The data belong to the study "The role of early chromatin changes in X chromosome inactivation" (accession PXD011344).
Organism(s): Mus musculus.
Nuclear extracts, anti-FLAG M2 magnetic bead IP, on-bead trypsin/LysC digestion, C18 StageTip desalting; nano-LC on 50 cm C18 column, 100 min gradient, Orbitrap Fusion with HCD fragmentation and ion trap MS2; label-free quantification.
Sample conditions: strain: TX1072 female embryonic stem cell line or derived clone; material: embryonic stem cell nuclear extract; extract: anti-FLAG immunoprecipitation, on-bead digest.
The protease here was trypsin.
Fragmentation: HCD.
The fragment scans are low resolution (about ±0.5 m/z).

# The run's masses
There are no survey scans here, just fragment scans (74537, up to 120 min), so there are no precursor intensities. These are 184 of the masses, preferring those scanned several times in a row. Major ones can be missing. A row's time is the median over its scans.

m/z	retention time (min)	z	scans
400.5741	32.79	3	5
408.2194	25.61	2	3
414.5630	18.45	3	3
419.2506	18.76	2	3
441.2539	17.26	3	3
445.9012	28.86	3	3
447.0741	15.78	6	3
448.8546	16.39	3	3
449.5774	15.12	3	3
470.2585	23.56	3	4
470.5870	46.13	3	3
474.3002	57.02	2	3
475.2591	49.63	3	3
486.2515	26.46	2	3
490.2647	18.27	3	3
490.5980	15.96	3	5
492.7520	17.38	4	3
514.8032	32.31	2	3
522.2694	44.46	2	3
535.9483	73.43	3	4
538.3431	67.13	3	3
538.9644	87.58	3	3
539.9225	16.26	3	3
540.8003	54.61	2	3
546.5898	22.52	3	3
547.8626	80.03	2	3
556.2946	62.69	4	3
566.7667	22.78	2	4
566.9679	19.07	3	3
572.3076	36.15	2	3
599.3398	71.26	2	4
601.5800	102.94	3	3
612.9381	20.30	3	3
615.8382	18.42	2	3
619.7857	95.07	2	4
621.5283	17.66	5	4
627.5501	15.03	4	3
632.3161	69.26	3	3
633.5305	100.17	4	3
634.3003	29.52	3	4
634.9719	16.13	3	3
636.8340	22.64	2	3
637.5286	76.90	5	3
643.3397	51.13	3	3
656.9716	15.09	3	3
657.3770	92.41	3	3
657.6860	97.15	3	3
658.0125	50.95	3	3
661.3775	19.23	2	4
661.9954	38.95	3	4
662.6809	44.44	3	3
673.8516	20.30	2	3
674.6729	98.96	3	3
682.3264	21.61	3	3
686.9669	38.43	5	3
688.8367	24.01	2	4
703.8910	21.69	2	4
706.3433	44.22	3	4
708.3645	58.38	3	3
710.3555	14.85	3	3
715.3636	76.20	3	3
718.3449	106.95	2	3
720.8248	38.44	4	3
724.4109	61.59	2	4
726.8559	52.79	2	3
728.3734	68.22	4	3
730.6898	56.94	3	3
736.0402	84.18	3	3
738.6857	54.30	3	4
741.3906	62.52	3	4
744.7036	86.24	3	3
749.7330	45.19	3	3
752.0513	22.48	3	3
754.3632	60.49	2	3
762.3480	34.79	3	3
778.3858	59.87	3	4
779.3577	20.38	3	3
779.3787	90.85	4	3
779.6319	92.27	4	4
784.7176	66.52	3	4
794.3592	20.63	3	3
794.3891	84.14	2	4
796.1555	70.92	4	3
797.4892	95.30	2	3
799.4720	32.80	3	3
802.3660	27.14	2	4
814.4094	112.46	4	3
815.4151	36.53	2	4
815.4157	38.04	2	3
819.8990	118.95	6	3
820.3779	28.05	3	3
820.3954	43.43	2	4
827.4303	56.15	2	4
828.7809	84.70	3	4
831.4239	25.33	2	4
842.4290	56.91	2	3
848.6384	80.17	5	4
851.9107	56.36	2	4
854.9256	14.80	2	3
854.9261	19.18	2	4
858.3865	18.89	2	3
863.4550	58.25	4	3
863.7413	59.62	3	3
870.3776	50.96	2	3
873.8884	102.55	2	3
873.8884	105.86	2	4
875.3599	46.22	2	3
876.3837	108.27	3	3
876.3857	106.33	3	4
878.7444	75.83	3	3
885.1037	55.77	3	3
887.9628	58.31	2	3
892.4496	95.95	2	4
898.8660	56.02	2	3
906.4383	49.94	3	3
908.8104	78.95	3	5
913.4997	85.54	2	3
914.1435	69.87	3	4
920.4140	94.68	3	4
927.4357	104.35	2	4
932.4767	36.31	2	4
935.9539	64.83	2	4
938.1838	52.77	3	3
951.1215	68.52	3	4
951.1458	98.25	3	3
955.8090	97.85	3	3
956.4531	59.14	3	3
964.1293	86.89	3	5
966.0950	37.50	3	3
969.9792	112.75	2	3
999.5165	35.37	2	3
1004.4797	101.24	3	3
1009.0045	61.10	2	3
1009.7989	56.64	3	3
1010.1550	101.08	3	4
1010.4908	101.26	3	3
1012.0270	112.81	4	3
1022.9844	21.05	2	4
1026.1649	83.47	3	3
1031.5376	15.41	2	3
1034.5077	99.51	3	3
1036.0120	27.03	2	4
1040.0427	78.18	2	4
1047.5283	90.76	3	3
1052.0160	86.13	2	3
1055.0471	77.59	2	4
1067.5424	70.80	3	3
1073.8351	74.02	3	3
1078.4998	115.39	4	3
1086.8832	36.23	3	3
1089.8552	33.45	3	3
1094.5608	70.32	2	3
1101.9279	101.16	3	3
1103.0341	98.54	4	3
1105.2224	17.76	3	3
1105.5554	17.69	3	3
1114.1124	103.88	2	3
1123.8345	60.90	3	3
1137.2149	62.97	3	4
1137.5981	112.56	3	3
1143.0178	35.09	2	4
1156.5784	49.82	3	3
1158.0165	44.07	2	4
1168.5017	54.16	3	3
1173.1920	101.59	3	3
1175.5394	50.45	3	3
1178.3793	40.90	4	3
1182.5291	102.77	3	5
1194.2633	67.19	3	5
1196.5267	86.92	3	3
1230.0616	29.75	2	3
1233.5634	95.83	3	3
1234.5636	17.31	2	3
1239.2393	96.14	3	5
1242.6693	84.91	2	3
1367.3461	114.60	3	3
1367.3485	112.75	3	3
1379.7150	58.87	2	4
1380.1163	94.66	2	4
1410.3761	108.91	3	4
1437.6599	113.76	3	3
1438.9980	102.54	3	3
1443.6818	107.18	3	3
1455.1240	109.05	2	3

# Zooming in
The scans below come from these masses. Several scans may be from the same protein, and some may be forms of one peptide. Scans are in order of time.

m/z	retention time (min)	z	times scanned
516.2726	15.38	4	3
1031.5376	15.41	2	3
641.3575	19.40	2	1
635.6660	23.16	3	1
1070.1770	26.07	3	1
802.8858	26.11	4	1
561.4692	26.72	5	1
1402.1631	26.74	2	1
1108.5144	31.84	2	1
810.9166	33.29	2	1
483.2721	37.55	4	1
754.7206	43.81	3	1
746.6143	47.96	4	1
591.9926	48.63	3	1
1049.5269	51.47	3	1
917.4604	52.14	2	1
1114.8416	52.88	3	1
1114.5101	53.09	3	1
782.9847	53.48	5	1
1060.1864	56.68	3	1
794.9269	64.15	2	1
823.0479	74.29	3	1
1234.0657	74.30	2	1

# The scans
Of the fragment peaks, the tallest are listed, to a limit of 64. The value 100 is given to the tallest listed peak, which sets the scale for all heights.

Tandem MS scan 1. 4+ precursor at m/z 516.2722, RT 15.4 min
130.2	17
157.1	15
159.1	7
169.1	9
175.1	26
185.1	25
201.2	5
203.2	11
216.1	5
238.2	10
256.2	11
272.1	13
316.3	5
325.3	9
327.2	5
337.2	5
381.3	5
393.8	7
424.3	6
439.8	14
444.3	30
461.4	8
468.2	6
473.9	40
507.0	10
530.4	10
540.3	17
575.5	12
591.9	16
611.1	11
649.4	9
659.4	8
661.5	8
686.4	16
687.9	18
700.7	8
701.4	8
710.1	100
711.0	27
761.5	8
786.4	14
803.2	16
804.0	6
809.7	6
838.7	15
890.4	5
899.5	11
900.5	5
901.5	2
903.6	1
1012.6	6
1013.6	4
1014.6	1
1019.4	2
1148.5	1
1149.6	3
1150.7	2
Sequence: TTSPASVPTAHLIHQTTGSR
How sure: confident
Peaks accounted for:
130.2	17	none
157.1	15	y1-H2O
159.1	7	none
169.1	9	none
175.1	26	y1
185.1	25	b2-H2O
201.2	5	none
203.2	11	b2
216.1	5	none
238.2	10	none
256.2	11	none
272.1	13	b3-H2O
316.3	5	none
325.3	9	y6^2+
327.2	5	none
337.2	5	none
381.3	5	none
393.8	7	y7^2+
424.3	6	none
439.8	14	none
444.3	30	none
461.4	8	none
468.2	6	none
473.9	40	y13^3+
507.0	10	y9^2+ or y14^3+
530.4	10	none
540.3	17	none
575.5	12	y10^2+
591.9	16	y17^3+
611.1	11	y11^2+
649.4	9	y6
659.4	8	none
661.5	8	y12^2+
686.4	16	none
687.9	18	none
700.7	8	none
701.4	8	none
710.1	100	y13^2+
711.0	27	none
761.5	8	none
786.4	14	y7
803.2	16	y15^2+
804.0	6	none
809.7	6	none
838.7	15	y16^2+
890.4	5	none
899.5	11	y8
900.5	5	y8 iso1
901.5	2	none
903.6	1	none
1012.6	6	y9
1013.6	4	y9 iso1
1014.6	1	none
1019.4	2	none
1148.5	1	none
1149.6	3	y10
1150.7	2	y10 iso1

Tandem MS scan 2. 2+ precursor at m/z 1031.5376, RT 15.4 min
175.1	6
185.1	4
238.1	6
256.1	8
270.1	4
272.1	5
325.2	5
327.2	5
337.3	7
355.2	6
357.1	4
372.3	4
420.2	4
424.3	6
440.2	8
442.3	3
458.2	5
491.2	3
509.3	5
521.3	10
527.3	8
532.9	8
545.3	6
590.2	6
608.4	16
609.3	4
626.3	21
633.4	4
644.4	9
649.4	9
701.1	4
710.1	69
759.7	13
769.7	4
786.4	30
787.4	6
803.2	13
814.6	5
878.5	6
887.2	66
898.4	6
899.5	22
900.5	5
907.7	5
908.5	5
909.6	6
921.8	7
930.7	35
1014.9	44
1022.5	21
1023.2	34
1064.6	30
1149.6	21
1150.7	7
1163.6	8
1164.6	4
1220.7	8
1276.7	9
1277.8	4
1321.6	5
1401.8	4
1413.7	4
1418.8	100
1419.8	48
Same neutral mass as scan 1, in a different charge state and at about the same time. Recurring here: scan 1's y6, y7, y8, y10, y13^2+ and y15^2+.
Sequence: TTSPASVPTAHLIHQTTGSR
How sure: confident
Peaks accounted for:
175.1	6	none
185.1	4	b2-H2O
238.1	6	none
256.1	8	none
270.1	4	none
272.1	5	b3-H2O
325.2	5	none
327.2	5	none
337.3	7	none
355.2	6	none
357.1	4	none
372.3	4	none
420.2	4	y4
424.3	6	none
440.2	8	b5-H2O
442.3	3	none
458.2	5	b5
491.2	3	none
509.3	5	none
521.3	10	y5
527.3	8	b6-H2O
532.9	8	none
545.3	6	b6
590.2	6	none
608.4	16	none
609.3	4	none
626.3	21	b7-H2O
633.4	4	none
644.4	9	b7
649.4	9	y6
701.1	4	none
710.1	69	y13^2+
759.7	13	y14^2+
769.7	4	none
786.4	30	y7
787.4	6	y7 iso1
803.2	13	y15^2+
814.6	5	a9
878.5	6	none
887.2	66	y17^2+
898.4	6	none
899.5	22	y8
900.5	5	y8 iso1
907.7	5	none
908.5	5	none
909.6	6	none
921.8	7	none
930.7	35	y18^2+
1014.9	44	none
1022.5	21	none
1023.2	34	none
1064.6	30	none
1149.6	21	y10
1150.7	7	y10 iso1
1163.6	8	b12
1164.6	4	b12 iso1
1220.7	8	y11
1276.7	9	b13
1277.8	4	b13 iso1
1321.6	5	y12
1401.8	4	y13-NH3
1413.7	4	b14
1418.8	100	y13
1419.8	48	y13 iso1

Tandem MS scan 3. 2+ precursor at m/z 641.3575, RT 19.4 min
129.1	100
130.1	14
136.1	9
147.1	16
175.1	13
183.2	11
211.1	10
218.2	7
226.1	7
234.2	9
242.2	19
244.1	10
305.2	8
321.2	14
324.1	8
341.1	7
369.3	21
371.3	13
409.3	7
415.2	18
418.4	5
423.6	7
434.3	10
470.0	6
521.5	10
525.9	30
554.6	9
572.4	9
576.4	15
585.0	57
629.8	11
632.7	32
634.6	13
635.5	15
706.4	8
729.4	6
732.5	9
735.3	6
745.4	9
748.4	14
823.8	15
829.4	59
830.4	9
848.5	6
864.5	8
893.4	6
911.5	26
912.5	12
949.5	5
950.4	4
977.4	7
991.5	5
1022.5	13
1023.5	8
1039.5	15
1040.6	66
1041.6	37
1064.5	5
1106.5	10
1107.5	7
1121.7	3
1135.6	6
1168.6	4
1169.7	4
Sequence: IKEYNSLLSSK
How sure: confident
Peaks accounted for:
129.1	100	y1-H2O
130.1	14	none
136.1	9	imm Y
147.1	16	y1
175.1	13	none
183.2	11	none
211.1	10	none
218.2	7	none
226.1	7	none
234.2	9	y2
242.2	19	b2
244.1	10	none
305.2	8	none
321.2	14	y3
324.1	8	none
341.1	7	none
369.3	21	none
371.3	13	b3
409.3	7	none
415.2	18	none
418.4	5	none
423.6	7	none
434.3	10	y4
470.0	6	none
521.5	10	none
525.9	30	none
554.6	9	none
572.4	9	none
576.4	15	none
585.0	57	y10^2+
629.8	11	none
632.7	32	p-H2O^2+
634.6	13	none
635.5	15	none
706.4	8	none
729.4	6	none
732.5	9	none
735.3	6	b6
745.4	9	none
748.4	14	y7
823.8	15	none
829.4	59	none
830.4	9	none
848.5	6	b7
864.5	8	none
893.4	6	y8-H2O
911.5	26	y8
912.5	12	y8 iso1
949.5	5	none
950.4	4	none
977.4	7	none
991.5	5	none
1022.5	13	y9-H2O
1023.5	8	none
1039.5	15	none
1040.6	66	y9
1041.6	37	y9 iso1
1064.5	5	none
1106.5	10	none
1107.5	7	none
1121.7	3	none
1135.6	6	b10
1168.6	4	y10
1169.7	4	y10 iso1

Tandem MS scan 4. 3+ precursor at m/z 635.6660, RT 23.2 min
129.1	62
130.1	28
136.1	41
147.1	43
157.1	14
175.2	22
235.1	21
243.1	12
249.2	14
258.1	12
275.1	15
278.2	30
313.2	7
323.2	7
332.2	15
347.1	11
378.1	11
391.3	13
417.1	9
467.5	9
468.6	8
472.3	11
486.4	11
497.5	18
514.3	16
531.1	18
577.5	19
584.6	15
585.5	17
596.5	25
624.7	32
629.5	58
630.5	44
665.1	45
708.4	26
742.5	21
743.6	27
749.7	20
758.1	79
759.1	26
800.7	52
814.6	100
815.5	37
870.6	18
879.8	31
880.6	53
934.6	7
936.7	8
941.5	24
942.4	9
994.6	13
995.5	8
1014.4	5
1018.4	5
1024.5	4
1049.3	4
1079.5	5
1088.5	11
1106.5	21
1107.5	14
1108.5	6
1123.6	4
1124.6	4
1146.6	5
Sequence: QRSVSQERLEDSVLMK
How sure: confident
Peaks accounted for:
129.1	62	y1-H2O
130.1	28	none
136.1	41	none
147.1	43	y1
157.1	14	none
175.2	22	none
235.1	21	none
243.1	12	none
249.2	14	none
258.1	12	none
275.1	15	none
278.2	30	y2
313.2	7	none
323.2	7	none
332.2	15	none
347.1	11	none
378.1	11	none
391.3	13	y3
417.1	9	none
467.5	9	none
468.6	8	none
472.3	11	y4-H2O
486.4	11	b8^2+
497.5	18	none
514.3	16	none
531.1	18	none
577.5	19	y5
584.6	15	none
585.5	17	none
596.5	25	none
624.7	32	none
629.5	58	none
630.5	44	none
665.1	45	b11^2+
708.4	26	b12^2+
742.5	21	none
743.6	27	none
749.7	20	none
758.1	79	b13^2+
759.1	26	none
800.7	52	none
814.6	100	b14^2+
815.5	37	none
870.6	18	none
879.8	31	b15^2+
880.6	53	none
934.6	7	y8
936.7	8	none
941.5	24	none
942.4	9	none
994.6	13	none
995.5	8	none
1014.4	5	none
1018.4	5	none
1024.5	4	none
1049.3	4	none
1079.5	5	none
1088.5	11	none
1106.5	21	none
1107.5	14	none
1108.5	6	none
1123.6	4	none
1124.6	4	none
1146.6	5	none

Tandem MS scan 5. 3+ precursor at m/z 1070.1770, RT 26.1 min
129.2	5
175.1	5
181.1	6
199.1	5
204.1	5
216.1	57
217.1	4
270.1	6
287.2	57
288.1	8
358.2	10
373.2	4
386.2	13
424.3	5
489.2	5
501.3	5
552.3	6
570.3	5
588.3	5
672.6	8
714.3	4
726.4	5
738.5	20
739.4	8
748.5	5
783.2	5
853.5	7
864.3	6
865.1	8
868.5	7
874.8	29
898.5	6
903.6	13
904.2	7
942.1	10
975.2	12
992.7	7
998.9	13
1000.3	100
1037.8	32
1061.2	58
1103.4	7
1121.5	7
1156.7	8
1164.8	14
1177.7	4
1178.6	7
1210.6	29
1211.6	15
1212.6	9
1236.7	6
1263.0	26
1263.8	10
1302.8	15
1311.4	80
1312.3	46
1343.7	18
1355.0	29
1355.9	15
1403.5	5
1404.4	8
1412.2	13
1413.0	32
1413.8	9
Sequence: SQAVDSPPVSVNHYSANSHQHIDWKNYK
How sure: confident
Peaks accounted for:
129.2	5	y1-H2O
175.1	5	none
181.1	6	none
199.1	5	b2-NH3
204.1	5	none
216.1	57	b2
217.1	4	none
270.1	6	b3-NH3
287.2	57	b3
288.1	8	none
358.2	10	a4
373.2	4	none
386.2	13	b4
424.3	5	y3
489.2	5	none
501.3	5	b5
552.3	6	y4
570.3	5	b6-H2O
588.3	5	b6
672.6	8	none
714.3	4	none
726.4	5	none
738.5	20	y5
739.4	8	y5 iso1
748.5	5	none
783.2	5	none
853.5	7	y6
864.3	6	none
865.1	8	none
868.5	7	none
874.8	29	y22^3+
898.5	6	none
903.6	13	y23^3+
904.2	7	none
942.1	10	y24^3+
975.2	12	y25^3+
992.7	7	none
998.9	13	y26^3+
1000.3	100	none
1037.8	32	none
1061.2	58	none
1103.4	7	y8
1121.5	7	none
1156.7	8	none
1164.8	14	y19^2+
1177.7	4	none
1178.6	7	b22^2+
1210.6	29	none
1211.6	15	none
1212.6	9	none
1236.7	6	none
1263.0	26	y21^2+
1263.8	10	none
1302.8	15	none
1311.4	80	y22^2+
1312.3	46	none
1343.7	18	none
1355.0	29	y23^2+
1355.9	15	none
1403.5	5	none
1404.4	8	none
1412.2	13	y24^2+
1413.0	32	none
1413.8	9	none

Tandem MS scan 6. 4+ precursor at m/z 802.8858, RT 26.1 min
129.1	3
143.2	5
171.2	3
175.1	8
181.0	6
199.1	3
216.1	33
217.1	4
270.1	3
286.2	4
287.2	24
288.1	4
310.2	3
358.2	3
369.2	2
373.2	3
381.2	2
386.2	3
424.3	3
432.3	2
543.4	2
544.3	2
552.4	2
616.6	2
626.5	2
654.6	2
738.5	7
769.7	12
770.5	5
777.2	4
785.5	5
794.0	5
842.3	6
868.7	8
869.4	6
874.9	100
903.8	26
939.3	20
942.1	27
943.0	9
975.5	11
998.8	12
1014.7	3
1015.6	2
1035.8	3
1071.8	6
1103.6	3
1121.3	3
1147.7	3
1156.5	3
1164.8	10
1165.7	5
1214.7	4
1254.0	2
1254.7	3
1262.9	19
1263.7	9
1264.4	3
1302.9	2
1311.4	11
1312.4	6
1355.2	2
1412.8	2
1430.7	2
Same neutral mass as scan 5, at another charge and at about the same time. Shared peaks include that scan's y5, y8, y19^2+, y21^2+, y22^2+, y23^3+, y24^3+ and y26^3+.
Sequence: SQAVDSPPVSVNHYSANSHQHIDWKNYK
How sure: confident
Peaks accounted for:
129.1	3	y1-H2O
143.2	5	none
171.2	3	none
175.1	8	none
181.0	6	none
199.1	3	b2-NH3
216.1	33	b2
217.1	4	none
270.1	3	b3-NH3
286.2	4	none
287.2	24	b3
288.1	4	none
310.2	3	y2
358.2	3	a4
369.2	2	none
373.2	3	none
381.2	2	none
386.2	3	b4
424.3	3	y3
432.3	2	none
543.4	2	none
544.3	2	none
552.4	2	y4
616.6	2	y9^2+
626.5	2	none
654.6	2	none
738.5	7	y5
769.7	12	none
770.5	5	none
777.2	4	none
785.5	5	none
794.0	5	none
842.3	6	y21^3+
868.7	8	none
869.4	6	none
874.9	100	none
903.8	26	y23^3+
939.3	20	none
942.1	27	y24^3+
943.0	9	none
975.5	11	none
998.8	12	y26^3+
1014.7	3	y16^2+
1015.6	2	none
1035.8	3	none
1071.8	6	y17^2+
1103.6	3	y8
1121.3	3	y18^2+
1147.7	3	none
1156.5	3	none
1164.8	10	y19^2+
1165.7	5	none
1214.7	4	none
1254.0	2	none
1254.7	3	none
1262.9	19	y21^2+
1263.7	9	none
1264.4	3	none
1302.9	2	none
1311.4	11	y22^2+
1312.4	6	none
1355.2	2	none
1412.8	2	none
1430.7	2	none

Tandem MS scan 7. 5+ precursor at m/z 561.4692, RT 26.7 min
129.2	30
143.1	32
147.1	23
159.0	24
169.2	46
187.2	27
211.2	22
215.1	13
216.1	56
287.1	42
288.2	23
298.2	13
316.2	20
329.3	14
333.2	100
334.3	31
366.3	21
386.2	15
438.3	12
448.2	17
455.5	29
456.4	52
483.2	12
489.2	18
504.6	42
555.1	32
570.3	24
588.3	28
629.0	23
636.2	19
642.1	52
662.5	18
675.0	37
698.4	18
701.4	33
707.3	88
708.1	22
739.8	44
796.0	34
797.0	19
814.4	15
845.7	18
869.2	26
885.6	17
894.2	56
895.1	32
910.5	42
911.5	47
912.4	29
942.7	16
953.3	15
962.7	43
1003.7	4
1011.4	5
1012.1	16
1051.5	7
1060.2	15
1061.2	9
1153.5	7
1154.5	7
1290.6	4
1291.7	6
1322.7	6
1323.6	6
Compared with scan 5, this peptide measures about 405.20 Da lighter. Shared peaks include scan 5's b2, b3, b4 and b6. Moved by the same mass, divided by the ion's charge: scan 5's y4 to 147.1 (y1 here), y5 to 333.2 (y2 here), y6 to 448.2 (y3 here), y8 to 698.4 (y5 here), y21^2+ to 1060.2 (y18^2+ here).
Sequence: SQAVDSPPVSVNHYSANSHQHIDWK
How sure: confident
Peaks accounted for:
129.2	30	y1-H2O
143.1	32	none
147.1	23	y1
159.0	24	imm W
169.2	46	none
187.2	27	none
211.2	22	none
215.1	13	none
216.1	56	b2
287.1	42	b3
288.2	23	none
298.2	13	none
316.2	20	y2-NH3
329.3	14	none
333.2	100	y2
334.3	31	none
366.3	21	none
386.2	15	b4
438.3	12	none
448.2	17	y3
455.5	29	none
456.4	52	none
483.2	12	b5-H2O
489.2	18	none
504.6	42	none
555.1	32	none
570.3	24	b6-H2O
588.3	28	b6
629.0	23	none
636.2	19	none
642.1	52	y16^3+
662.5	18	none
675.0	37	y17^3+
698.4	18	y5
701.4	33	none
707.3	88	y18^3+
708.1	22	none
739.8	44	y19^3+
796.0	34	none
797.0	19	none
814.4	15	none
845.7	18	none
869.2	26	y14^2+
885.6	17	none
894.2	56	none
895.1	32	none
910.5	42	none
911.5	47	none
912.4	29	none
942.7	16	none
953.3	15	none
962.7	43	none
1003.7	4	none
1011.4	5	y17^2+
1012.1	16	none
1051.5	7	none
1060.2	15	y18^2+
1061.2	9	none
1153.5	7	none
1154.5	7	none
1290.6	4	a13
1291.7	6	none
1322.7	6	y11
1323.6	6	y11 iso1

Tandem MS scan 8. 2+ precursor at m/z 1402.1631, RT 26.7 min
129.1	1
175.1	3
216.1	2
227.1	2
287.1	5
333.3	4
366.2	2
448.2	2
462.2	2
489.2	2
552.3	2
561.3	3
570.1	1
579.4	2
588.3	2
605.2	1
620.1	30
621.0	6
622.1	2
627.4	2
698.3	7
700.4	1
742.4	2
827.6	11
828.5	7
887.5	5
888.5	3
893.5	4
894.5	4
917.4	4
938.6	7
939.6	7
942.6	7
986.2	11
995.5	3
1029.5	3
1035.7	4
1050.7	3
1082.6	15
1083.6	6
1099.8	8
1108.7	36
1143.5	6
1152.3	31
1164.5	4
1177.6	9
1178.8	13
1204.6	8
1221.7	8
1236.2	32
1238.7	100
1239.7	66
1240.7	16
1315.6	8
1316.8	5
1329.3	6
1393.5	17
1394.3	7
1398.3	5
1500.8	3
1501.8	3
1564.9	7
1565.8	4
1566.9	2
The same neutral mass as scan 7, at another charge and at about the same time. The peaks in common include scan 7's b2, b3, b6, y2, y3 and y5.
Sequence: SQAVDSPPVSVNHYSANSHQHIDWK
How sure: fairly confident
Peaks accounted for:
129.1	1	y1-H2O
175.1	3	none
216.1	2	b2
227.1	2	none
287.1	5	b3
333.3	4	y2
366.2	2	none
448.2	2	y3
462.2	2	none
489.2	2	none
552.3	2	none
561.3	3	y4
570.1	1	none
579.4	2	none
588.3	2	b6
605.2	1	none
620.1	30	none
621.0	6	none
622.1	2	none
627.4	2	none
698.3	7	y5
700.4	1	none
742.4	2	none
827.6	11	none
828.5	7	none
887.5	5	none
888.5	3	none
893.5	4	none
894.5	4	none
917.4	4	none
938.6	7	none
939.6	7	none
942.6	7	none
986.2	11	none
995.5	3	none
1029.5	3	none
1035.7	4	none
1050.7	3	none
1082.6	15	none
1083.6	6	none
1099.8	8	none
1108.7	36	y19^2+
1143.5	6	none
1152.3	31	y20^2+
1164.5	4	none
1177.6	9	none
1178.8	13	b22^2+
1204.6	8	none
1221.7	8	none
1236.2	32	b23^2+
1238.7	100	none
1239.7	66	none
1240.7	16	none
1315.6	8	none
1316.8	5	none
1329.3	6	none
1393.5	17	none
1394.3	7	none
1398.3	5	none
1500.8	3	none
1501.8	3	none
1564.9	7	none
1565.8	4	none
1566.9	2	none

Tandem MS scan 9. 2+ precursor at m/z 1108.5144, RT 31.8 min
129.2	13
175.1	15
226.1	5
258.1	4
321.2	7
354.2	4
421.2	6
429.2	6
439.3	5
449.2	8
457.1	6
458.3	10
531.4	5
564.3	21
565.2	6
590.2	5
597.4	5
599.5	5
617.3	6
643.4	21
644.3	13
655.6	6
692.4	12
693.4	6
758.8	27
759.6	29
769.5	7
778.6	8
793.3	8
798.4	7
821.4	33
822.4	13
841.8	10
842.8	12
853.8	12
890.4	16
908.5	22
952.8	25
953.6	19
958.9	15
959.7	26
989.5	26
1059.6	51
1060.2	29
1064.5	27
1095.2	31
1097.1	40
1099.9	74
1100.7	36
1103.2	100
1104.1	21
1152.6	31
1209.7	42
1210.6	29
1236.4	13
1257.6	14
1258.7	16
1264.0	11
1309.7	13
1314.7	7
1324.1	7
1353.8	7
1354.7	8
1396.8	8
Sequence: (-17.03)-QLSHDQESVGPPSLDGQHSSK
How sure: confident
Peaks accounted for:
129.2	13	y1-H2O
175.1	15	none
226.1	5	none
258.1	4	none
321.2	7	y3
354.2	4	none
421.2	6	a4
429.2	6	none
439.3	5	none
449.2	8	b4
457.1	6	none
458.3	10	y4
531.4	5	none
564.3	21	b5
565.2	6	b5 iso1
590.2	5	none
597.4	5	none
599.5	5	none
617.3	6	none
643.4	21	y6
644.3	13	none
655.6	6	none
692.4	12	b6
693.4	6	b6 iso1
758.8	27	none
759.6	29	none
769.5	7	none
778.6	8	none
793.3	8	none
798.4	7	none
821.4	33	b7
822.4	13	b7 iso1
841.8	10	none
842.8	12	none
853.8	12	none
890.4	16	b8-H2O
908.5	22	b8
952.8	25	none
953.6	19	none
958.9	15	none
959.7	26	none
989.5	26	b9-H2O
1059.6	51	none
1060.2	29	none
1064.5	27	b10
1095.2	31	none
1097.1	40	none
1099.9	74	p-H2O^2+
1100.7	36	none
1103.2	100	none
1104.1	21	none
1152.6	31	y11
1209.7	42	y12
1210.6	29	y12 iso1
1236.4	13	none
1257.6	14	none
1258.7	16	b12
1264.0	11	none
1309.7	13	none
1314.7	7	none
1324.1	7	none
1353.8	7	none
1354.7	8	none
1396.8	8	none

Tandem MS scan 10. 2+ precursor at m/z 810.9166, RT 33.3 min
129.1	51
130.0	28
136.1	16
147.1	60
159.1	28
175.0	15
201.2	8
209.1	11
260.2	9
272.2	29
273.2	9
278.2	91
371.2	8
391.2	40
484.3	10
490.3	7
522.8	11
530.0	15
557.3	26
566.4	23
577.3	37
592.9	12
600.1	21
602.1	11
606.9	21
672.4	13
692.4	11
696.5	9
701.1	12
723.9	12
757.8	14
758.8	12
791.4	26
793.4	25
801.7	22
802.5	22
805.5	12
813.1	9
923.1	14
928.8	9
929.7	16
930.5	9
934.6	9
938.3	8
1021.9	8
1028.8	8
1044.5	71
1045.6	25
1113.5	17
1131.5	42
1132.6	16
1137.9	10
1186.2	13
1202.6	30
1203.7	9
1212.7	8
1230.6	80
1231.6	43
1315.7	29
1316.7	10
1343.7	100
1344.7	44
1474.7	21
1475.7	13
Relative to scan 4, this peptide measures about 284.16 Da lighter. The peaks in common include that scan's y1, y2, y3, y5 and y8. Shifted by that mass, divided by the ion's charge: scan 4's b11^2+ to 522.8 (b9^2+ here), b12^2+ to 566.4 (b10^2+ here), b14^2+ to 672.4 (b12^2+ here).
Sequence: SVSQERLEDSVLMK
How sure: confident
Peaks accounted for:
129.1	51	y1-H2O
130.0	28	none
136.1	16	none
147.1	60	y1
159.1	28	a2
175.0	15	none
201.2	8	none
209.1	11	none
260.2	9	y2-H2O
272.2	29	none
273.2	9	none
278.2	91	y2
371.2	8	none
391.2	40	y3
484.3	10	none
490.3	7	y4
522.8	11	b9^2+
530.0	15	none
557.3	26	none
566.4	23	b10^2+
577.3	37	y5
592.9	12	none
600.1	21	none
602.1	11	none
606.9	21	none
672.4	13	b12^2+
692.4	11	y6
696.5	9	none
701.1	12	none
723.9	12	none
757.8	14	none
758.8	12	none
791.4	26	none
793.4	25	none
801.7	22	none
802.5	22	none
805.5	12	none
813.1	9	none
923.1	14	none
928.8	9	none
929.7	16	none
930.5	9	none
934.6	9	y8
938.3	8	none
1021.9	8	none
1028.8	8	none
1044.5	71	b9
1045.6	25	b9 iso1
1113.5	17	b10-H2O
1131.5	42	b10
1132.6	16	b10 iso1
1137.9	10	none
1186.2	13	none
1202.6	30	y10-NH3 or a11
1203.7	9	none
1212.7	8	none
1230.6	80	b11
1231.6	43	b11 iso1
1315.7	29	a12
1316.7	10	none
1343.7	100	b12
1344.7	44	b12 iso1
1474.7	21	b13
1475.7	13	b13 iso1

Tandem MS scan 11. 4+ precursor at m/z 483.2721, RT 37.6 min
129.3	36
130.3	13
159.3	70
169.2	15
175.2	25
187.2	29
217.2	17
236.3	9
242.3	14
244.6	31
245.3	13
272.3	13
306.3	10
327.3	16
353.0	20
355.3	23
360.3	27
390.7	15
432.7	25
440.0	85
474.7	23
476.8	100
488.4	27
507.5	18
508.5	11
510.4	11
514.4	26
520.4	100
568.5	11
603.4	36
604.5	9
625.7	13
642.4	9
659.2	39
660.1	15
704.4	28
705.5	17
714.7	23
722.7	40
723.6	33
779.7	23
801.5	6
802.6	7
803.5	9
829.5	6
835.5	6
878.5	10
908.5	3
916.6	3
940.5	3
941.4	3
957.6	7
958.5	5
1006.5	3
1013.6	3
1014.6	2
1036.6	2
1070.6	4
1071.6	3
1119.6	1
Sequence: EGWLQFRPLVTDKGKR
How sure: confident
Peaks accounted for:
129.3	36	none
130.3	13	none
159.3	70	imm W
169.2	15	b2-H2O
175.2	25	y1
187.2	29	b2
217.2	17	none
236.3	9	none
242.3	14	none
244.6	31	none
245.3	13	none
272.3	13	none
306.3	10	y8^3+
327.3	16	none
353.0	20	y6^2+
355.3	23	b3-H2O
360.3	27	y3
390.7	15	y10^3+
432.7	25	none
440.0	85	y11^3+
474.7	23	none
476.8	100	none
488.4	27	y4
507.5	18	y9^2+
508.5	11	none
510.4	11	none
514.4	26	none
520.4	100	y13^3+
568.5	11	none
603.4	36	y5
604.5	9	y5 iso1
625.7	13	none
642.4	9	none
659.2	39	y11^2+
660.1	15	none
704.4	28	y6
705.5	17	none
714.7	23	none
722.7	40	none
723.6	33	none
779.7	23	y13^2+
801.5	6	none
802.6	7	none
803.5	9	y7
829.5	6	none
835.5	6	none
878.5	10	b15^2+
908.5	3	none
916.6	3	y8
940.5	3	none
941.4	3	none
957.6	7	none
958.5	5	none
1006.5	3	none
1013.6	3	y9
1014.6	2	b8
1036.6	2	none
1070.6	4	none
1071.6	3	none
1119.6	1	none

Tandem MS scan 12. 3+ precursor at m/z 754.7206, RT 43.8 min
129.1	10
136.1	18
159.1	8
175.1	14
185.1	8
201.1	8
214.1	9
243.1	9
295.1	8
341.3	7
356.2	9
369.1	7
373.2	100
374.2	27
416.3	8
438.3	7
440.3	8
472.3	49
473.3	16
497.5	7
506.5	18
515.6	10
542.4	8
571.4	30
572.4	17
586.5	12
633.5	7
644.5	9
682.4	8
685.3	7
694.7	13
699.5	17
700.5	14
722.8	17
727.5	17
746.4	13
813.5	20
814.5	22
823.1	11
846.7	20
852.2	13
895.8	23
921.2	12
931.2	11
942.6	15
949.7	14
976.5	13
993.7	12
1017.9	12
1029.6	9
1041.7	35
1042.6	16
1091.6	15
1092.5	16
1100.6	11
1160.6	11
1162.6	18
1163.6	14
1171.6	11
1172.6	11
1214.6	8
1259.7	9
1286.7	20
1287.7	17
Sequence: LDSLRAASQSAADYNQVVPTR
How sure: confident
Peaks accounted for:
129.1	10	none
136.1	18	imm Y
159.1	8	none
175.1	14	y1
185.1	8	none
201.1	8	a2
214.1	9	none
243.1	9	none
295.1	8	none
341.3	7	y6-H2O^2+
356.2	9	y3-NH3
369.1	7	none
373.2	100	y3
374.2	27	y3 iso1
416.3	8	none
438.3	7	none
440.3	8	none
472.3	49	y4
473.3	16	y4 iso1
497.5	7	none
506.5	18	b10-H2O^2+
515.6	10	b10^2+
542.4	8	none
571.4	30	y5
572.4	17	none
586.5	12	b12^2+
633.5	7	none
644.5	9	none
682.4	8	y6-NH3
685.3	7	none
694.7	13	none
699.5	17	y6
700.5	14	none
722.8	17	none
727.5	17	b7
746.4	13	none
813.5	20	y7
814.5	22	b8
823.1	11	none
846.7	20	b16^2+
852.2	13	none
895.8	23	none
921.2	12	none
931.2	11	none
942.6	15	b9
949.7	14	none
976.5	13	y8
993.7	12	none
1017.9	12	y19^2+
1029.6	9	b10
1041.7	35	none
1042.6	16	none
1091.6	15	y9
1092.5	16	none
1100.6	11	b11
1160.6	11	none
1162.6	18	y10
1163.6	14	y10 iso1
1171.6	11	b12
1172.6	11	none
1214.6	8	none
1259.7	9	none
1286.7	20	b13
1287.7	17	b13 iso1

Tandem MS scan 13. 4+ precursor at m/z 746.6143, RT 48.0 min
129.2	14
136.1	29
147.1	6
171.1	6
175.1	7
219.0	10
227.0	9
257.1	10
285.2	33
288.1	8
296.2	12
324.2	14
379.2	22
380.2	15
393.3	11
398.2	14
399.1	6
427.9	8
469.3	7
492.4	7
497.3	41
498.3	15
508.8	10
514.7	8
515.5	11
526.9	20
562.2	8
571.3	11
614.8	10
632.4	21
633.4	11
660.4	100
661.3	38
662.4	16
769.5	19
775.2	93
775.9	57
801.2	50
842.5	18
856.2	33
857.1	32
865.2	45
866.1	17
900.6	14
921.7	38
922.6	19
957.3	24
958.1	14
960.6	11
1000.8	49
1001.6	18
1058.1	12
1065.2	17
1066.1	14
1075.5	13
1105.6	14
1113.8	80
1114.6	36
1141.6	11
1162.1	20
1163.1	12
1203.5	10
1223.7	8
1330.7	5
Sequence: HFIVYPPESAIQFSYKDEENGNRGGK via the M+1 peak
How sure: fairly confident
Peaks accounted for:
129.2	14	y1-H2O
136.1	29	imm Y
147.1	6	y1
171.1	6	none
175.1	7	none
219.0	10	none
227.0	9	none
257.1	10	a2
285.2	33	b2
288.1	8	none
296.2	12	none
324.2	14	none
379.2	22	b6^2+
380.2	15	none
393.3	11	none
398.2	14	b3
399.1	6	none
427.9	8	b7^2+
469.3	7	a4
492.4	7	b8^2+
497.3	41	b4
498.3	15	b4 iso1
508.8	10	none
514.7	8	none
515.5	11	none
526.9	20	none
562.2	8	none
571.3	11	none
614.8	10	y16^3+
632.4	21	a5 or y17-H2O^3+
633.4	11	none
660.4	100	b5
661.3	38	b5 iso1
662.4	16	none
769.5	19	none
775.2	93	y21^3+
775.9	57	none
801.2	50	y14^2+
842.5	18	none
856.2	33	none
857.1	32	none
865.2	45	y15^2+
866.1	17	none
900.6	14	none
921.7	38	y16^2+
922.6	19	none
957.3	24	y17^2+
958.1	14	none
960.6	11	y9
1000.8	49	y18^2+
1001.6	18	none
1058.1	12	none
1065.2	17	y19^2+
1066.1	14	none
1075.5	13	y10
1105.6	14	none
1113.8	80	y20^2+
1114.6	36	none
1141.6	11	b10
1162.1	20	y21^2+
1163.1	12	none
1203.5	10	y11
1223.7	8	none
1330.7	5	none

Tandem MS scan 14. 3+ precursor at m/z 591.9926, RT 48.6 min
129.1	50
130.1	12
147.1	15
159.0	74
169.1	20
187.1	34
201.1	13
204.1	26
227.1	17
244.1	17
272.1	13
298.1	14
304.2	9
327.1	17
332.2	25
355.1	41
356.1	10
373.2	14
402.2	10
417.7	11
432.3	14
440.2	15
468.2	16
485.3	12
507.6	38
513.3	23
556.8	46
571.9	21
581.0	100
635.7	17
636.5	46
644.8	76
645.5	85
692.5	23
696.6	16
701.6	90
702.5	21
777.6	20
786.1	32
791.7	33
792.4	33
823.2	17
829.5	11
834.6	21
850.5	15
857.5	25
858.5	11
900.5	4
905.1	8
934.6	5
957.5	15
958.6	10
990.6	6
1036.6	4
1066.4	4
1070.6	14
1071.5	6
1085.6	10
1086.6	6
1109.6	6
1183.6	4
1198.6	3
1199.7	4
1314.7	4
Relative to scan 11, this peptide measures about 156.10 Da lighter. The peaks in common include scan 11's b2. Moved by the same mass, divided by the ion's charge: that scan's y3 to 204.1 (y2 here), y4 to 332.2 (y3 here), y9 to 857.5 (y8 here), y11^2+ to 581.0 (y10^2+ here), y13^2+ to 701.6 (y12^2+ here).
Sequence: EGWLQFRPLVTDKGK
How sure: confident
Peaks accounted for:
129.1	50	y1-H2O
130.1	12	none
147.1	15	y1
159.0	74	imm W
169.1	20	b2-H2O
187.1	34	b2
201.1	13	none
204.1	26	y2
227.1	17	none
244.1	17	none
272.1	13	none
298.1	14	none
304.2	9	none
327.1	17	none
332.2	25	y3
355.1	41	b3-H2O
356.1	10	b3-H2O iso1
373.2	14	b3
402.2	10	none
417.7	11	none
432.3	14	none
440.2	15	none
468.2	16	b4-H2O or y12^3+
485.3	12	none
507.6	38	y9^2+
513.3	23	none
556.8	46	none
571.9	21	y10-H2O^2+
581.0	100	y10^2+
635.7	17	none
636.5	46	none
644.8	76	y11^2+
645.5	85	none
692.5	23	y12-H2O^2+
696.6	16	none
701.6	90	y12^2+
702.5	21	none
777.6	20	none
786.1	32	b13^2+
791.7	33	none
792.4	33	none
823.2	17	y14^2+
829.5	11	none
834.6	21	none
850.5	15	none
857.5	25	y8
858.5	11	y8 iso1
900.5	4	b7-NH3
905.1	8	none
934.6	5	none
957.5	15	none
958.6	10	none
990.6	6	none
1036.6	4	none
1066.4	4	none
1070.6	14	none
1071.5	6	none
1085.6	10	none
1086.6	6	none
1109.6	6	b9-H2O
1183.6	4	none
1198.6	3	none
1199.7	4	none
1314.7	4	none

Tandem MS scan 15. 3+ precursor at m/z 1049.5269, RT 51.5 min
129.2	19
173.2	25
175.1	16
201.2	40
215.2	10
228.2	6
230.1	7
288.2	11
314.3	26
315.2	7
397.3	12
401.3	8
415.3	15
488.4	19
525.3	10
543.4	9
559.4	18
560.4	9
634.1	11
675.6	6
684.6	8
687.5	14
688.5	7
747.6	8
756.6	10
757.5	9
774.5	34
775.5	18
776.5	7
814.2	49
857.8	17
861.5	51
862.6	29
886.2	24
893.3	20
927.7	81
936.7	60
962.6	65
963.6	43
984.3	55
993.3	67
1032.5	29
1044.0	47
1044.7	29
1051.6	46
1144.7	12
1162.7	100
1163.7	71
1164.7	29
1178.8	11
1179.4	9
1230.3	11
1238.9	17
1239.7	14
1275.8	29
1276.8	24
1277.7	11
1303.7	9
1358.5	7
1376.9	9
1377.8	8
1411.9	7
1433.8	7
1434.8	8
Sequence: SLLTQKPHCEETGSDSGTLLSTSSQASLLR
How sure: confident
Peaks accounted for:
129.2	19	none
173.2	25	a2
175.1	16	y1
201.2	40	b2
215.2	10	none
228.2	6	none
230.1	7	none
288.2	11	y2
314.3	26	b3
315.2	7	none
397.3	12	b4-H2O
401.3	8	y3
415.3	15	b4
488.4	19	y4
525.3	10	b5-H2O or y10^2+
543.4	9	b5
559.4	18	y5
560.4	9	y5 iso1
634.1	11	b11^2+
675.6	6	none
684.6	8	b12^2+
687.5	14	y6
688.5	7	y6 iso1
747.6	8	none
756.6	10	b14^2+
757.5	9	none
774.5	34	y7
775.5	18	y7 iso1
776.5	7	none
814.2	49	b15^2+
857.8	17	b16^2+ or b25-H2O^3+
861.5	51	y8
862.6	29	y8 iso1
886.2	24	b17^2+
893.3	20	none
927.7	81	b18-H2O^2+
936.7	60	b18^2+
962.6	65	y9
963.6	43	y9 iso1
984.3	55	none
993.3	67	b19^2+
1032.5	29	none
1044.0	47	p-H2O^3+
1044.7	29	none
1051.6	46	none
1144.7	12	y11-H2O
1162.7	100	y11
1163.7	71	y11 iso1
1164.7	29	none
1178.8	11	none
1179.4	9	none
1230.3	11	none
1238.9	17	y24^2+
1239.7	14	none
1275.8	29	y12
1276.8	24	y12 iso1
1277.7	11	none
1303.7	9	none
1358.5	7	none
1376.9	9	y13
1377.8	8	y13 iso1
1411.9	7	none
1433.8	7	y14
1434.8	8	y14 iso1

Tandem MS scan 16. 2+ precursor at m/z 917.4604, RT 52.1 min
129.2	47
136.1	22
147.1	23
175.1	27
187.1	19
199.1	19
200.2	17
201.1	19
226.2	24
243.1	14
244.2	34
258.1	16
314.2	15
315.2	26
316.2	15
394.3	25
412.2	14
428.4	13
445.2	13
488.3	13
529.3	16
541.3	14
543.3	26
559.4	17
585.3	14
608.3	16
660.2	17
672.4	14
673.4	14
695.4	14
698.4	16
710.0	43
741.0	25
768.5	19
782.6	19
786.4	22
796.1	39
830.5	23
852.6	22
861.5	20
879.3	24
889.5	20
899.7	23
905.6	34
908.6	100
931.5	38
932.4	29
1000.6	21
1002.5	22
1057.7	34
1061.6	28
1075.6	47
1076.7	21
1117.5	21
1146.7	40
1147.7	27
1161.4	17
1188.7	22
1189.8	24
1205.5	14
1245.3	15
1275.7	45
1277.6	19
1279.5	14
Sequence: EGGPAFEAGLCTGDRIIK
How sure: confident
Peaks accounted for:
129.2	47	y1-H2O
136.1	22	none
147.1	23	y1
175.1	27	none
187.1	19	b2
199.1	19	none
200.2	17	none
201.1	19	none
226.2	24	b3-H2O
243.1	14	none
244.2	34	b3
258.1	16	none
314.2	15	none
315.2	26	none
316.2	15	none
394.3	25	b5-H2O
412.2	14	b5
428.4	13	none
445.2	13	none
488.3	13	none
529.3	16	none
541.3	14	b6-H2O
543.3	26	none
559.4	17	b6
585.3	14	none
608.3	16	none
660.2	17	none
672.4	14	none
673.4	14	none
695.4	14	none
698.4	16	none
710.0	43	none
741.0	25	none
768.5	19	none
782.6	19	none
786.4	22	none
796.1	39	y15^2+
830.5	23	none
852.6	22	none
861.5	20	none
879.3	24	none
889.5	20	none
899.7	23	none
905.6	34	y8
908.6	100	p-H2O^2+
931.5	38	none
932.4	29	none
1000.6	21	y9-H2O
1002.5	22	none
1057.7	34	none
1061.6	28	none
1075.6	47	y10
1076.7	21	y10 iso1
1117.5	21	none
1146.7	40	y11
1147.7	27	y11 iso1
1161.4	17	none
1188.7	22	none
1189.8	24	none
1205.5	14	none
1245.3	15	none
1275.7	45	y12
1277.6	19	a14
1279.5	14	none

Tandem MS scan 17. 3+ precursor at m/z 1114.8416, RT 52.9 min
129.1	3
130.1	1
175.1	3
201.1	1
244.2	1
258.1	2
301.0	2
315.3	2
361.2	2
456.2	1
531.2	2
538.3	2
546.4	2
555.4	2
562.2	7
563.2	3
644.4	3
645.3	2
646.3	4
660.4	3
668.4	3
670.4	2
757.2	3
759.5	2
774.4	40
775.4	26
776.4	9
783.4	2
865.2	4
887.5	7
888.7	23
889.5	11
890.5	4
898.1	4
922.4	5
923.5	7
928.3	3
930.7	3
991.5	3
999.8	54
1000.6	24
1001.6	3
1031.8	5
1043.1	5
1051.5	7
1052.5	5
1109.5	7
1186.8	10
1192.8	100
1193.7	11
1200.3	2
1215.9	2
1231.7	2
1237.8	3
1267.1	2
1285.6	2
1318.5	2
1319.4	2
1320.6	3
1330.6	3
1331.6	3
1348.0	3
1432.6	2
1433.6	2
Sequence: TRSWDYIEGQTEATATVNSESQIPDSNGER via the M+1 peak
How sure: leaning
Other candidates: TRSWDYIEGQ(+0.98)TEATATVNSESQIPDSNGER, doubtful
A deamidated peptide is hard to tell from a heavier isotope of the unmodified one.
Fragments explained for the leading candidate:
129.1	3	none
130.1	1	none
175.1	3	y1
201.1	1	none
244.2	1	none
258.1	2	none
301.0	2	none
315.3	2	none
361.2	2	y3
456.2	1	none
531.2	2	none
538.3	2	none
546.4	2	none
555.4	2	none
562.2	7	y5
563.2	3	y5 iso1
644.4	3	none
645.3	2	none
646.3	4	b5
660.4	3	none
668.4	3	none
670.4	2	none
757.2	3	none
759.5	2	none
774.4	40	y7
775.4	26	y7 iso1
776.4	9	none
783.4	2	none
865.2	4	none
887.5	7	y8
888.7	23	none
889.5	11	none
890.5	4	none
898.1	4	none
922.4	5	b7
923.5	7	none
928.3	3	none
930.7	3	none
991.5	3	none
999.8	54	none
1000.6	24	none
1001.6	3	none
1031.8	5	none
1043.1	5	none
1051.5	7	b8
1052.5	5	b8 iso1
1109.5	7	none
1186.8	10	none
1192.8	100	none
1193.7	11	none
1200.3	2	none
1215.9	2	none
1231.7	2	y11
1237.8	3	none
1267.1	2	y24^2+
1285.6	2	none
1318.5	2	y12
1319.4	2	y12 iso1
1320.6	3	b11-NH3
1330.6	3	none
1331.6	3	none
1348.0	3	none
1432.6	2	y13
1433.6	2	none

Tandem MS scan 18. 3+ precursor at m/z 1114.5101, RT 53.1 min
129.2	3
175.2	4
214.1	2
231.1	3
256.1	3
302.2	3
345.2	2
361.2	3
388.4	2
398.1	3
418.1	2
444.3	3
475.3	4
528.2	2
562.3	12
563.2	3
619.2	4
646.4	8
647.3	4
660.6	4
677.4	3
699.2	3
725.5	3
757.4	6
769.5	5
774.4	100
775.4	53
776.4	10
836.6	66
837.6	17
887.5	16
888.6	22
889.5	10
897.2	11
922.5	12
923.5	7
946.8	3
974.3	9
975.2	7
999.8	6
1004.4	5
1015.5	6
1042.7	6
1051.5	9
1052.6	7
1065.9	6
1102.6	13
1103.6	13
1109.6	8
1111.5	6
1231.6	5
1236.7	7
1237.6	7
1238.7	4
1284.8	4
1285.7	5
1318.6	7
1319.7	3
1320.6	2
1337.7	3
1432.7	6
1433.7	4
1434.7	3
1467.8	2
Sequence: TRSWDYIEGQTEATATVNSESQIPDSNGER
How sure: confident
Peaks accounted for:
129.2	3	none
175.2	4	y1
214.1	2	none
231.1	3	none
256.1	3	none
302.2	3	none
345.2	2	b3
361.2	3	y3
388.4	2	none
398.1	3	none
418.1	2	none
444.3	3	y8^2+
475.3	4	y4
528.2	2	none
562.3	12	y5
563.2	3	y5 iso1
619.2	4	none
646.4	8	b5
647.3	4	b5 iso1
660.6	4	none
677.4	3	y6
699.2	3	none
725.5	3	none
757.4	6	none
769.5	5	b13^2+
774.4	100	y7
775.4	53	y7 iso1
776.4	10	none
836.6	66	none
837.6	17	none
887.5	16	y8
888.6	22	none
889.5	10	none
897.2	11	b16-H2O^2+
922.5	12	b7
923.5	7	b7 iso1
946.8	3	none
974.3	9	none
975.2	7	none
999.8	6	none
1004.4	5	none
1015.5	6	y9
1042.7	6	none
1051.5	9	b8
1052.6	7	b8 iso1
1065.9	6	none
1102.6	13	y10
1103.6	13	none
1109.6	8	none
1111.5	6	none
1231.6	5	y11
1236.7	7	b10
1237.6	7	none
1238.7	4	none
1284.8	4	b23^2+
1285.7	5	none
1318.6	7	y12
1319.7	3	none
1320.6	2	none
1337.7	3	b11
1432.7	6	y13
1433.7	4	y13 iso1
1434.7	3	none
1467.8	2	none

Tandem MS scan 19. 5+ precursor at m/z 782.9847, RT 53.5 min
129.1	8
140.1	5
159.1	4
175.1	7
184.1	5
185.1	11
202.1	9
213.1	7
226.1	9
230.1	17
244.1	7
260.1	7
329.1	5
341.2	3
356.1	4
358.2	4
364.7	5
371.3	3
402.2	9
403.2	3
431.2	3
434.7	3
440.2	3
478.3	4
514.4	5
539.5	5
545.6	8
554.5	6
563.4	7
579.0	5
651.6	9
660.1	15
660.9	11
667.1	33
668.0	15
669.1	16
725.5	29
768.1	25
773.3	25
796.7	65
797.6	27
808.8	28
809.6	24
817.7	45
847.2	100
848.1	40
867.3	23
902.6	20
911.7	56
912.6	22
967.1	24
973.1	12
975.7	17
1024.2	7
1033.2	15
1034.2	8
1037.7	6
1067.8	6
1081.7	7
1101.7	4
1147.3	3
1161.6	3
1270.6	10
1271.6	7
Sequence: QTPQPLRHQSYILAVNDQETGSDTTCWLPNDARR
How sure: confident
Peaks accounted for:
129.1	8	none
140.1	5	none
159.1	4	imm W
175.1	7	y1
184.1	5	none
185.1	11	none
202.1	9	a2
213.1	7	b2-NH3
226.1	9	none
230.1	17	b2
244.1	7	none
260.1	7	none
329.1	5	none
341.2	3	none
356.1	4	none
358.2	4	none
364.7	5	y6^2+
371.3	3	none
402.2	9	y3
403.2	3	y3 iso1
431.2	3	none
434.7	3	none
440.2	3	none
478.3	4	none
514.4	5	y8^2+
539.5	5	none
545.6	8	none
554.5	6	none
563.4	7	none
579.0	5	none
651.6	9	none
660.1	15	none
660.9	11	none
667.1	33	y11^2+
668.0	15	none
669.1	16	b11^2+
725.5	29	b12^2+
768.1	25	y13^2+ or b20-H2O^3+
773.3	25	none
796.7	65	y14^2+
797.6	27	none
808.8	28	none
809.6	24	none
817.7	45	b14^2+
847.2	100	y15^2+
848.1	40	none
867.3	23	b15^2+
902.6	20	none
911.7	56	y16^2+
912.6	22	none
967.1	24	none
973.1	12	none
975.7	17	y17^2+
1024.2	7	none
1033.2	15	y18^2+
1034.2	8	none
1037.7	6	none
1067.8	6	none
1081.7	7	none
1101.7	4	none
1147.3	3	none
1161.6	3	none
1270.6	10	none
1271.6	7	none

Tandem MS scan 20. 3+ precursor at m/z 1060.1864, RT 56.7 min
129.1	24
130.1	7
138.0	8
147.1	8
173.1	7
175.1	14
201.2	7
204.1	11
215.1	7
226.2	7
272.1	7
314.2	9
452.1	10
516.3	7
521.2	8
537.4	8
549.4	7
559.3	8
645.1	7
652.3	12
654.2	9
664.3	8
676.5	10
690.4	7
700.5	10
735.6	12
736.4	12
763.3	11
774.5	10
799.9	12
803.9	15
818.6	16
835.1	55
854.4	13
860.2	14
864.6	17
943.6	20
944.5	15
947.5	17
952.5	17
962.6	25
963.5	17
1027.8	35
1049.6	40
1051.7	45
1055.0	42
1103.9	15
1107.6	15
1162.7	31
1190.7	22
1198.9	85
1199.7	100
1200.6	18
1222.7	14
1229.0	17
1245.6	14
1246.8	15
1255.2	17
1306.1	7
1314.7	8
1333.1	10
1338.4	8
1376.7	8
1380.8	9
Sequence: SLLTQKPHC(+31.99)EETGSDSGTLLSTSSQASLLR
How sure: doubtful
Peaks accounted for:
129.1	24	none
130.1	7	none
138.0	8	none
147.1	8	none
173.1	7	a2
175.1	14	y1
201.2	7	b2
204.1	11	none
215.1	7	none
226.2	7	none
272.1	7	none
314.2	9	b3
452.1	10	none
516.3	7	none
521.2	8	none
537.4	8	none
549.4	7	none
559.3	8	y5
645.1	7	none
652.3	12	none
654.2	9	none
664.3	8	none
676.5	10	none
690.4	7	none
700.5	10	b12^2+
735.6	12	none
736.4	12	none
763.3	11	none
774.5	10	y7
799.9	12	none
803.9	15	none
818.6	16	y16^2+
835.1	55	none
854.4	13	none
860.2	14	none
864.6	17	b16-H2O^2+
943.6	20	b18-H2O^2+
944.5	15	none
947.5	17	none
952.5	17	b18^2+
962.6	25	y9
963.5	17	y9 iso1
1027.8	35	none
1049.6	40	y10
1051.7	45	none
1055.0	42	none
1103.9	15	none
1107.6	15	none
1162.7	31	y11
1190.7	22	none
1198.9	85	none
1199.7	100	none
1200.6	18	none
1222.7	14	none
1229.0	17	none
1245.6	14	y24-H2O^2+
1246.8	15	b24^2+
1255.2	17	none
1306.1	7	none
1314.7	8	none
1333.1	10	none
1338.4	8	none
1376.7	8	y13
1380.8	9	b27-H2O^2+

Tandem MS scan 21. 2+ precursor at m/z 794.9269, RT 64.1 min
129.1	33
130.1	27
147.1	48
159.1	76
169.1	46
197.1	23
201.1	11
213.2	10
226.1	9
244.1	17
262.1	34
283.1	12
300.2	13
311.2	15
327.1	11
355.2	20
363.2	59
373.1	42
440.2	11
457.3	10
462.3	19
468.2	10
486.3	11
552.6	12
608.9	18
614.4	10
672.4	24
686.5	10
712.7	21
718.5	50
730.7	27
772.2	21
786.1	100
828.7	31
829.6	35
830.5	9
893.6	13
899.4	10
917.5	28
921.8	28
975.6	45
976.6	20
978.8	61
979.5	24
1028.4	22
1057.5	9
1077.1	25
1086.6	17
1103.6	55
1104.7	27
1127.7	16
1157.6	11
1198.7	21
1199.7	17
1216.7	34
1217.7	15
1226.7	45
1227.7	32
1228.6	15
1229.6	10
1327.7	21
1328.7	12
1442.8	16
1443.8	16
Compared with scan 14, this peptide measures about 185.12 Da lighter. Shared peaks include scan 14's b3 and y1. Shifted by that mass, divided by the ion's charge: that scan's y8 to 672.4 (y6 here), y11^2+ to 552.6 (y9^2+ here), y12^2+ to 608.9 (y10^2+ here), y14^2+ to 730.7 (y12^2+ here).
Sequence: EGWLQFRPLVTDK
How sure: confident
Peaks accounted for:
129.1	33	y1-H2O
130.1	27	none
147.1	48	y1
159.1	76	none
169.1	46	b2-H2O
197.1	23	none
201.1	11	none
213.2	10	none
226.1	9	none
244.1	17	y2-H2O
262.1	34	y2
283.1	12	none
300.2	13	none
311.2	15	none
327.1	11	none
355.2	20	b3-H2O
363.2	59	y3
373.1	42	b3
440.2	11	none
457.3	10	none
462.3	19	y4
468.2	10	b4-H2O
486.3	11	b4
552.6	12	y9^2+
608.9	18	y10^2+
614.4	10	b5
672.4	24	y6
686.5	10	none
712.7	21	none
718.5	50	none
730.7	27	y12^2+
772.2	21	none
786.1	100	p-H2O^2+
828.7	31	y7
829.6	35	none
830.5	9	none
893.6	13	none
899.4	10	b7-H2O
917.5	28	b7
921.8	28	none
975.6	45	y8
976.6	20	y8 iso1
978.8	61	none
979.5	24	none
1028.4	22	none
1057.5	9	none
1077.1	25	none
1086.6	17	y9-NH3
1103.6	55	y9
1104.7	27	y9 iso1
1127.7	16	b9
1157.6	11	none
1198.7	21	y10-H2O or a10
1199.7	17	none
1216.7	34	y10
1217.7	15	y10 iso1
1226.7	45	b10
1227.7	32	b10 iso1
1228.6	15	none
1229.6	10	none
1327.7	21	b11
1328.7	12	b11 iso1
1442.8	16	b12
1443.8	16	b12 iso1

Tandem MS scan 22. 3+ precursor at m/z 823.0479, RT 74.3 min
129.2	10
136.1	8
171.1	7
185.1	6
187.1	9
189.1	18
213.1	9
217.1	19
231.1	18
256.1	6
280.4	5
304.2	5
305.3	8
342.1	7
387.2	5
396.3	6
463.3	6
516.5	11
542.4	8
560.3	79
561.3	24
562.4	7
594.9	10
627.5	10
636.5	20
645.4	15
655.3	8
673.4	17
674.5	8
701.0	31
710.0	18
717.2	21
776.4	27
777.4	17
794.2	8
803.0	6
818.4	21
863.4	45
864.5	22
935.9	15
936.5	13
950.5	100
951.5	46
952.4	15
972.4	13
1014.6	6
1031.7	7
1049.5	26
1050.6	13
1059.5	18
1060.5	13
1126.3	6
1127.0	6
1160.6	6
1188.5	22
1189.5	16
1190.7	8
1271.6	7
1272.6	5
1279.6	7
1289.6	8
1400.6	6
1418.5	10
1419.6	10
Sequence: SESTFEHQLETEVSSCLPGTSAK
How sure: confident
Peaks accounted for:
129.2	10	y1-H2O
136.1	8	none
171.1	7	none
185.1	6	none
187.1	9	none
189.1	18	a2
213.1	9	none
217.1	19	b2
231.1	18	none
256.1	6	none
280.4	5	none
304.2	5	b3
305.3	8	y3
342.1	7	none
387.2	5	b4-H2O
396.3	6	none
463.3	6	y5
516.5	11	y11-H2O^2+
542.4	8	y6-H2O
560.3	79	y6
561.3	24	y6 iso1
562.4	7	none
594.9	10	b10^2+
627.5	10	none
636.5	20	b11-H2O^2+
645.4	15	b11^2+
655.3	8	none
673.4	17	y7
674.5	8	y7 iso1
701.0	31	b12-H2O^2+
710.0	18	b12^2+
717.2	21	none
776.4	27	y8
777.4	17	y8 iso1
794.2	8	none
803.0	6	b14^2+
818.4	21	b7
863.4	45	y9
864.5	22	y9 iso1
935.9	15	none
936.5	13	none
950.5	100	y10
951.5	46	y10 iso1
952.4	15	none
972.4	13	none
1014.6	6	none
1031.7	7	none
1049.5	26	y11
1050.6	13	y11 iso1
1059.5	18	b9
1060.5	13	b9 iso1
1126.3	6	y21^2+
1127.0	6	none
1160.6	6	none
1188.5	22	b10
1189.5	16	b10 iso1
1190.7	8	none
1271.6	7	b11-H2O
1272.6	5	none
1279.6	7	y13
1289.6	8	b11
1400.6	6	b12-H2O
1418.5	10	b12
1419.6	10	b12 iso1

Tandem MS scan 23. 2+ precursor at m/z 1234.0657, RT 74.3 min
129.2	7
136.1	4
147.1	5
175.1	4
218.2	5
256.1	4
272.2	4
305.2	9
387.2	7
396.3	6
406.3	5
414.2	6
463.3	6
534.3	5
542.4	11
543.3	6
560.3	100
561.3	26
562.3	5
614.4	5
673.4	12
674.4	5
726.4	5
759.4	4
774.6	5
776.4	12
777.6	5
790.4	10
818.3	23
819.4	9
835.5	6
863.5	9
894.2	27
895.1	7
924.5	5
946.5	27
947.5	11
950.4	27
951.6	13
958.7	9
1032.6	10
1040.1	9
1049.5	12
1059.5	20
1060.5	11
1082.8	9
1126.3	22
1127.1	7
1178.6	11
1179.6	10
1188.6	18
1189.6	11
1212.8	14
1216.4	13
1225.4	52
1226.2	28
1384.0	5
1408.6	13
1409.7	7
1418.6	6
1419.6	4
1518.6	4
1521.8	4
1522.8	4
Same neutral mass as scan 22, in a different charge state and at about the same time. The peaks in common include that scan's y5, y6, y7, y8, y9, y10, y11 and y21^2+.
Sequence: SESTFEHQLETEVSSCLPGTSAK
How sure: confident
Peaks accounted for:
129.2	7	y1-H2O
136.1	4	none
147.1	5	y1
175.1	4	none
218.2	5	y2
256.1	4	none
272.2	4	none
305.2	9	y3
387.2	7	b4-H2O
396.3	6	none
406.3	5	y4
414.2	6	none
463.3	6	y5
534.3	5	b5-H2O
542.4	11	y6-H2O
543.3	6	none
560.3	100	y6
561.3	26	y6 iso1
562.3	5	none
614.4	5	none
673.4	12	y7
674.4	5	y7 iso1
726.4	5	none
759.4	4	y8-NH3
774.6	5	none
776.4	12	y8
777.6	5	y8 iso1
790.4	10	a7
818.3	23	b7
819.4	9	b7 iso1
835.5	6	none
863.5	9	y9
894.2	27	y17^2+
895.1	7	none
924.5	5	none
946.5	27	b8
947.5	11	b8 iso1
950.4	27	y10
951.6	13	y10 iso1
958.7	9	y18^2+
1032.6	10	none
1040.1	9	none
1049.5	12	y11
1059.5	20	b9
1060.5	11	b9 iso1
1082.8	9	y20^2+
1126.3	22	y21^2+
1127.1	7	none
1178.6	11	y12
1179.6	10	y12 iso1
1188.6	18	b10
1189.6	11	b10 iso1
1212.8	14	none
1216.4	13	none
1225.4	52	p-H2O^2+
1226.2	28	none
1384.0	5	none
1408.6	13	y14
1409.7	7	y14 iso1
1418.6	6	b12
1419.6	4	b12 iso1
1518.6	4	none
1521.8	4	y15
1522.8	4	y15 iso1

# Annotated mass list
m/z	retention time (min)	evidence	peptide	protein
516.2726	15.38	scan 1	TTSPASVPTAHLIHQTTGSR	Arhgap21
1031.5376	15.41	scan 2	TTSPASVPTAHLIHQTTGSR	Arhgap21
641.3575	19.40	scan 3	IKEYNSLLSSK	a variant or close relative of Arhgap21
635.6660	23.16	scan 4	QRSVSQERLEDSVLMK	Arhgap21
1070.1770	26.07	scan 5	SQAVDSPPVSVNHYSANSHQHIDWKNYK	Arhgap21
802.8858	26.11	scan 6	SQAVDSPPVSVNHYSANSHQHIDWKNYK	Arhgap21
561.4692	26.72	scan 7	SQAVDSPPVSVNHYSANSHQHIDWK	Arhgap21
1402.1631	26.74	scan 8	SQAVDSPPVSVNHYSANSHQHIDWK	Arhgap21
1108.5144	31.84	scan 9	(-17.03)-QLSHDQESVGPPSLDGQHSSK	Arhgap21
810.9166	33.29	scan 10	SVSQERLEDSVLMK	Arhgap21
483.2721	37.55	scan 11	EGWLQFRPLVTDKGKR	Arhgap21
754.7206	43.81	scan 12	LDSLRAASQSAADYNQVVPTR	Arhgap21
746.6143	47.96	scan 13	HFIVYPPESAIQFSYKDEENGNRGGK via the M+1 peak	Arhgap21
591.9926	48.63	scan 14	EGWLQFRPLVTDKGK	Arhgap21
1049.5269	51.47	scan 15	SLLTQKPHCEETGSDSGTLLSTSSQASLLR	Arhgap21
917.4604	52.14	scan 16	EGGPAFEAGLCTGDRIIK	Arhgap21
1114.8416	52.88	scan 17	TRSWDYIEGQTEATATVNSESQIPDSNGER via the M+1 peak (uncertain)	Arhgap21, if the peptide is right
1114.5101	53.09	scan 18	TRSWDYIEGQTEATATVNSESQIPDSNGER	Arhgap21
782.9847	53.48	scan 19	QTPQPLRHQSYILAVNDQETGSDTTCWLPNDARR	Arhgap21
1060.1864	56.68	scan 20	SLLTQKPHC(+31.99)EETGSDSGTLLSTSSQASLLR (only a guess)	Arhgap21, if the peptide is right
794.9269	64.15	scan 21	EGWLQFRPLVTDK	Arhgap21
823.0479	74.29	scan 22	SESTFEHQLETEVSSCLPGTSAK	Arhgap21
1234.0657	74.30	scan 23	SESTFEHQLETEVSSCLPGTSAK	Arhgap21

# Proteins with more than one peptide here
- Scans 1, 2, 3, 4, 5, 6, 7, 8, 9, 10, 11, 12, 13, 14, 15, 16, 18, 19, 21, 22 and 23: 17 peptides of Rho GTPase-activating protein 21 (Arhgap21, Q6DFV3) or of its close relatives. Scans 17 and 20 may belong here too.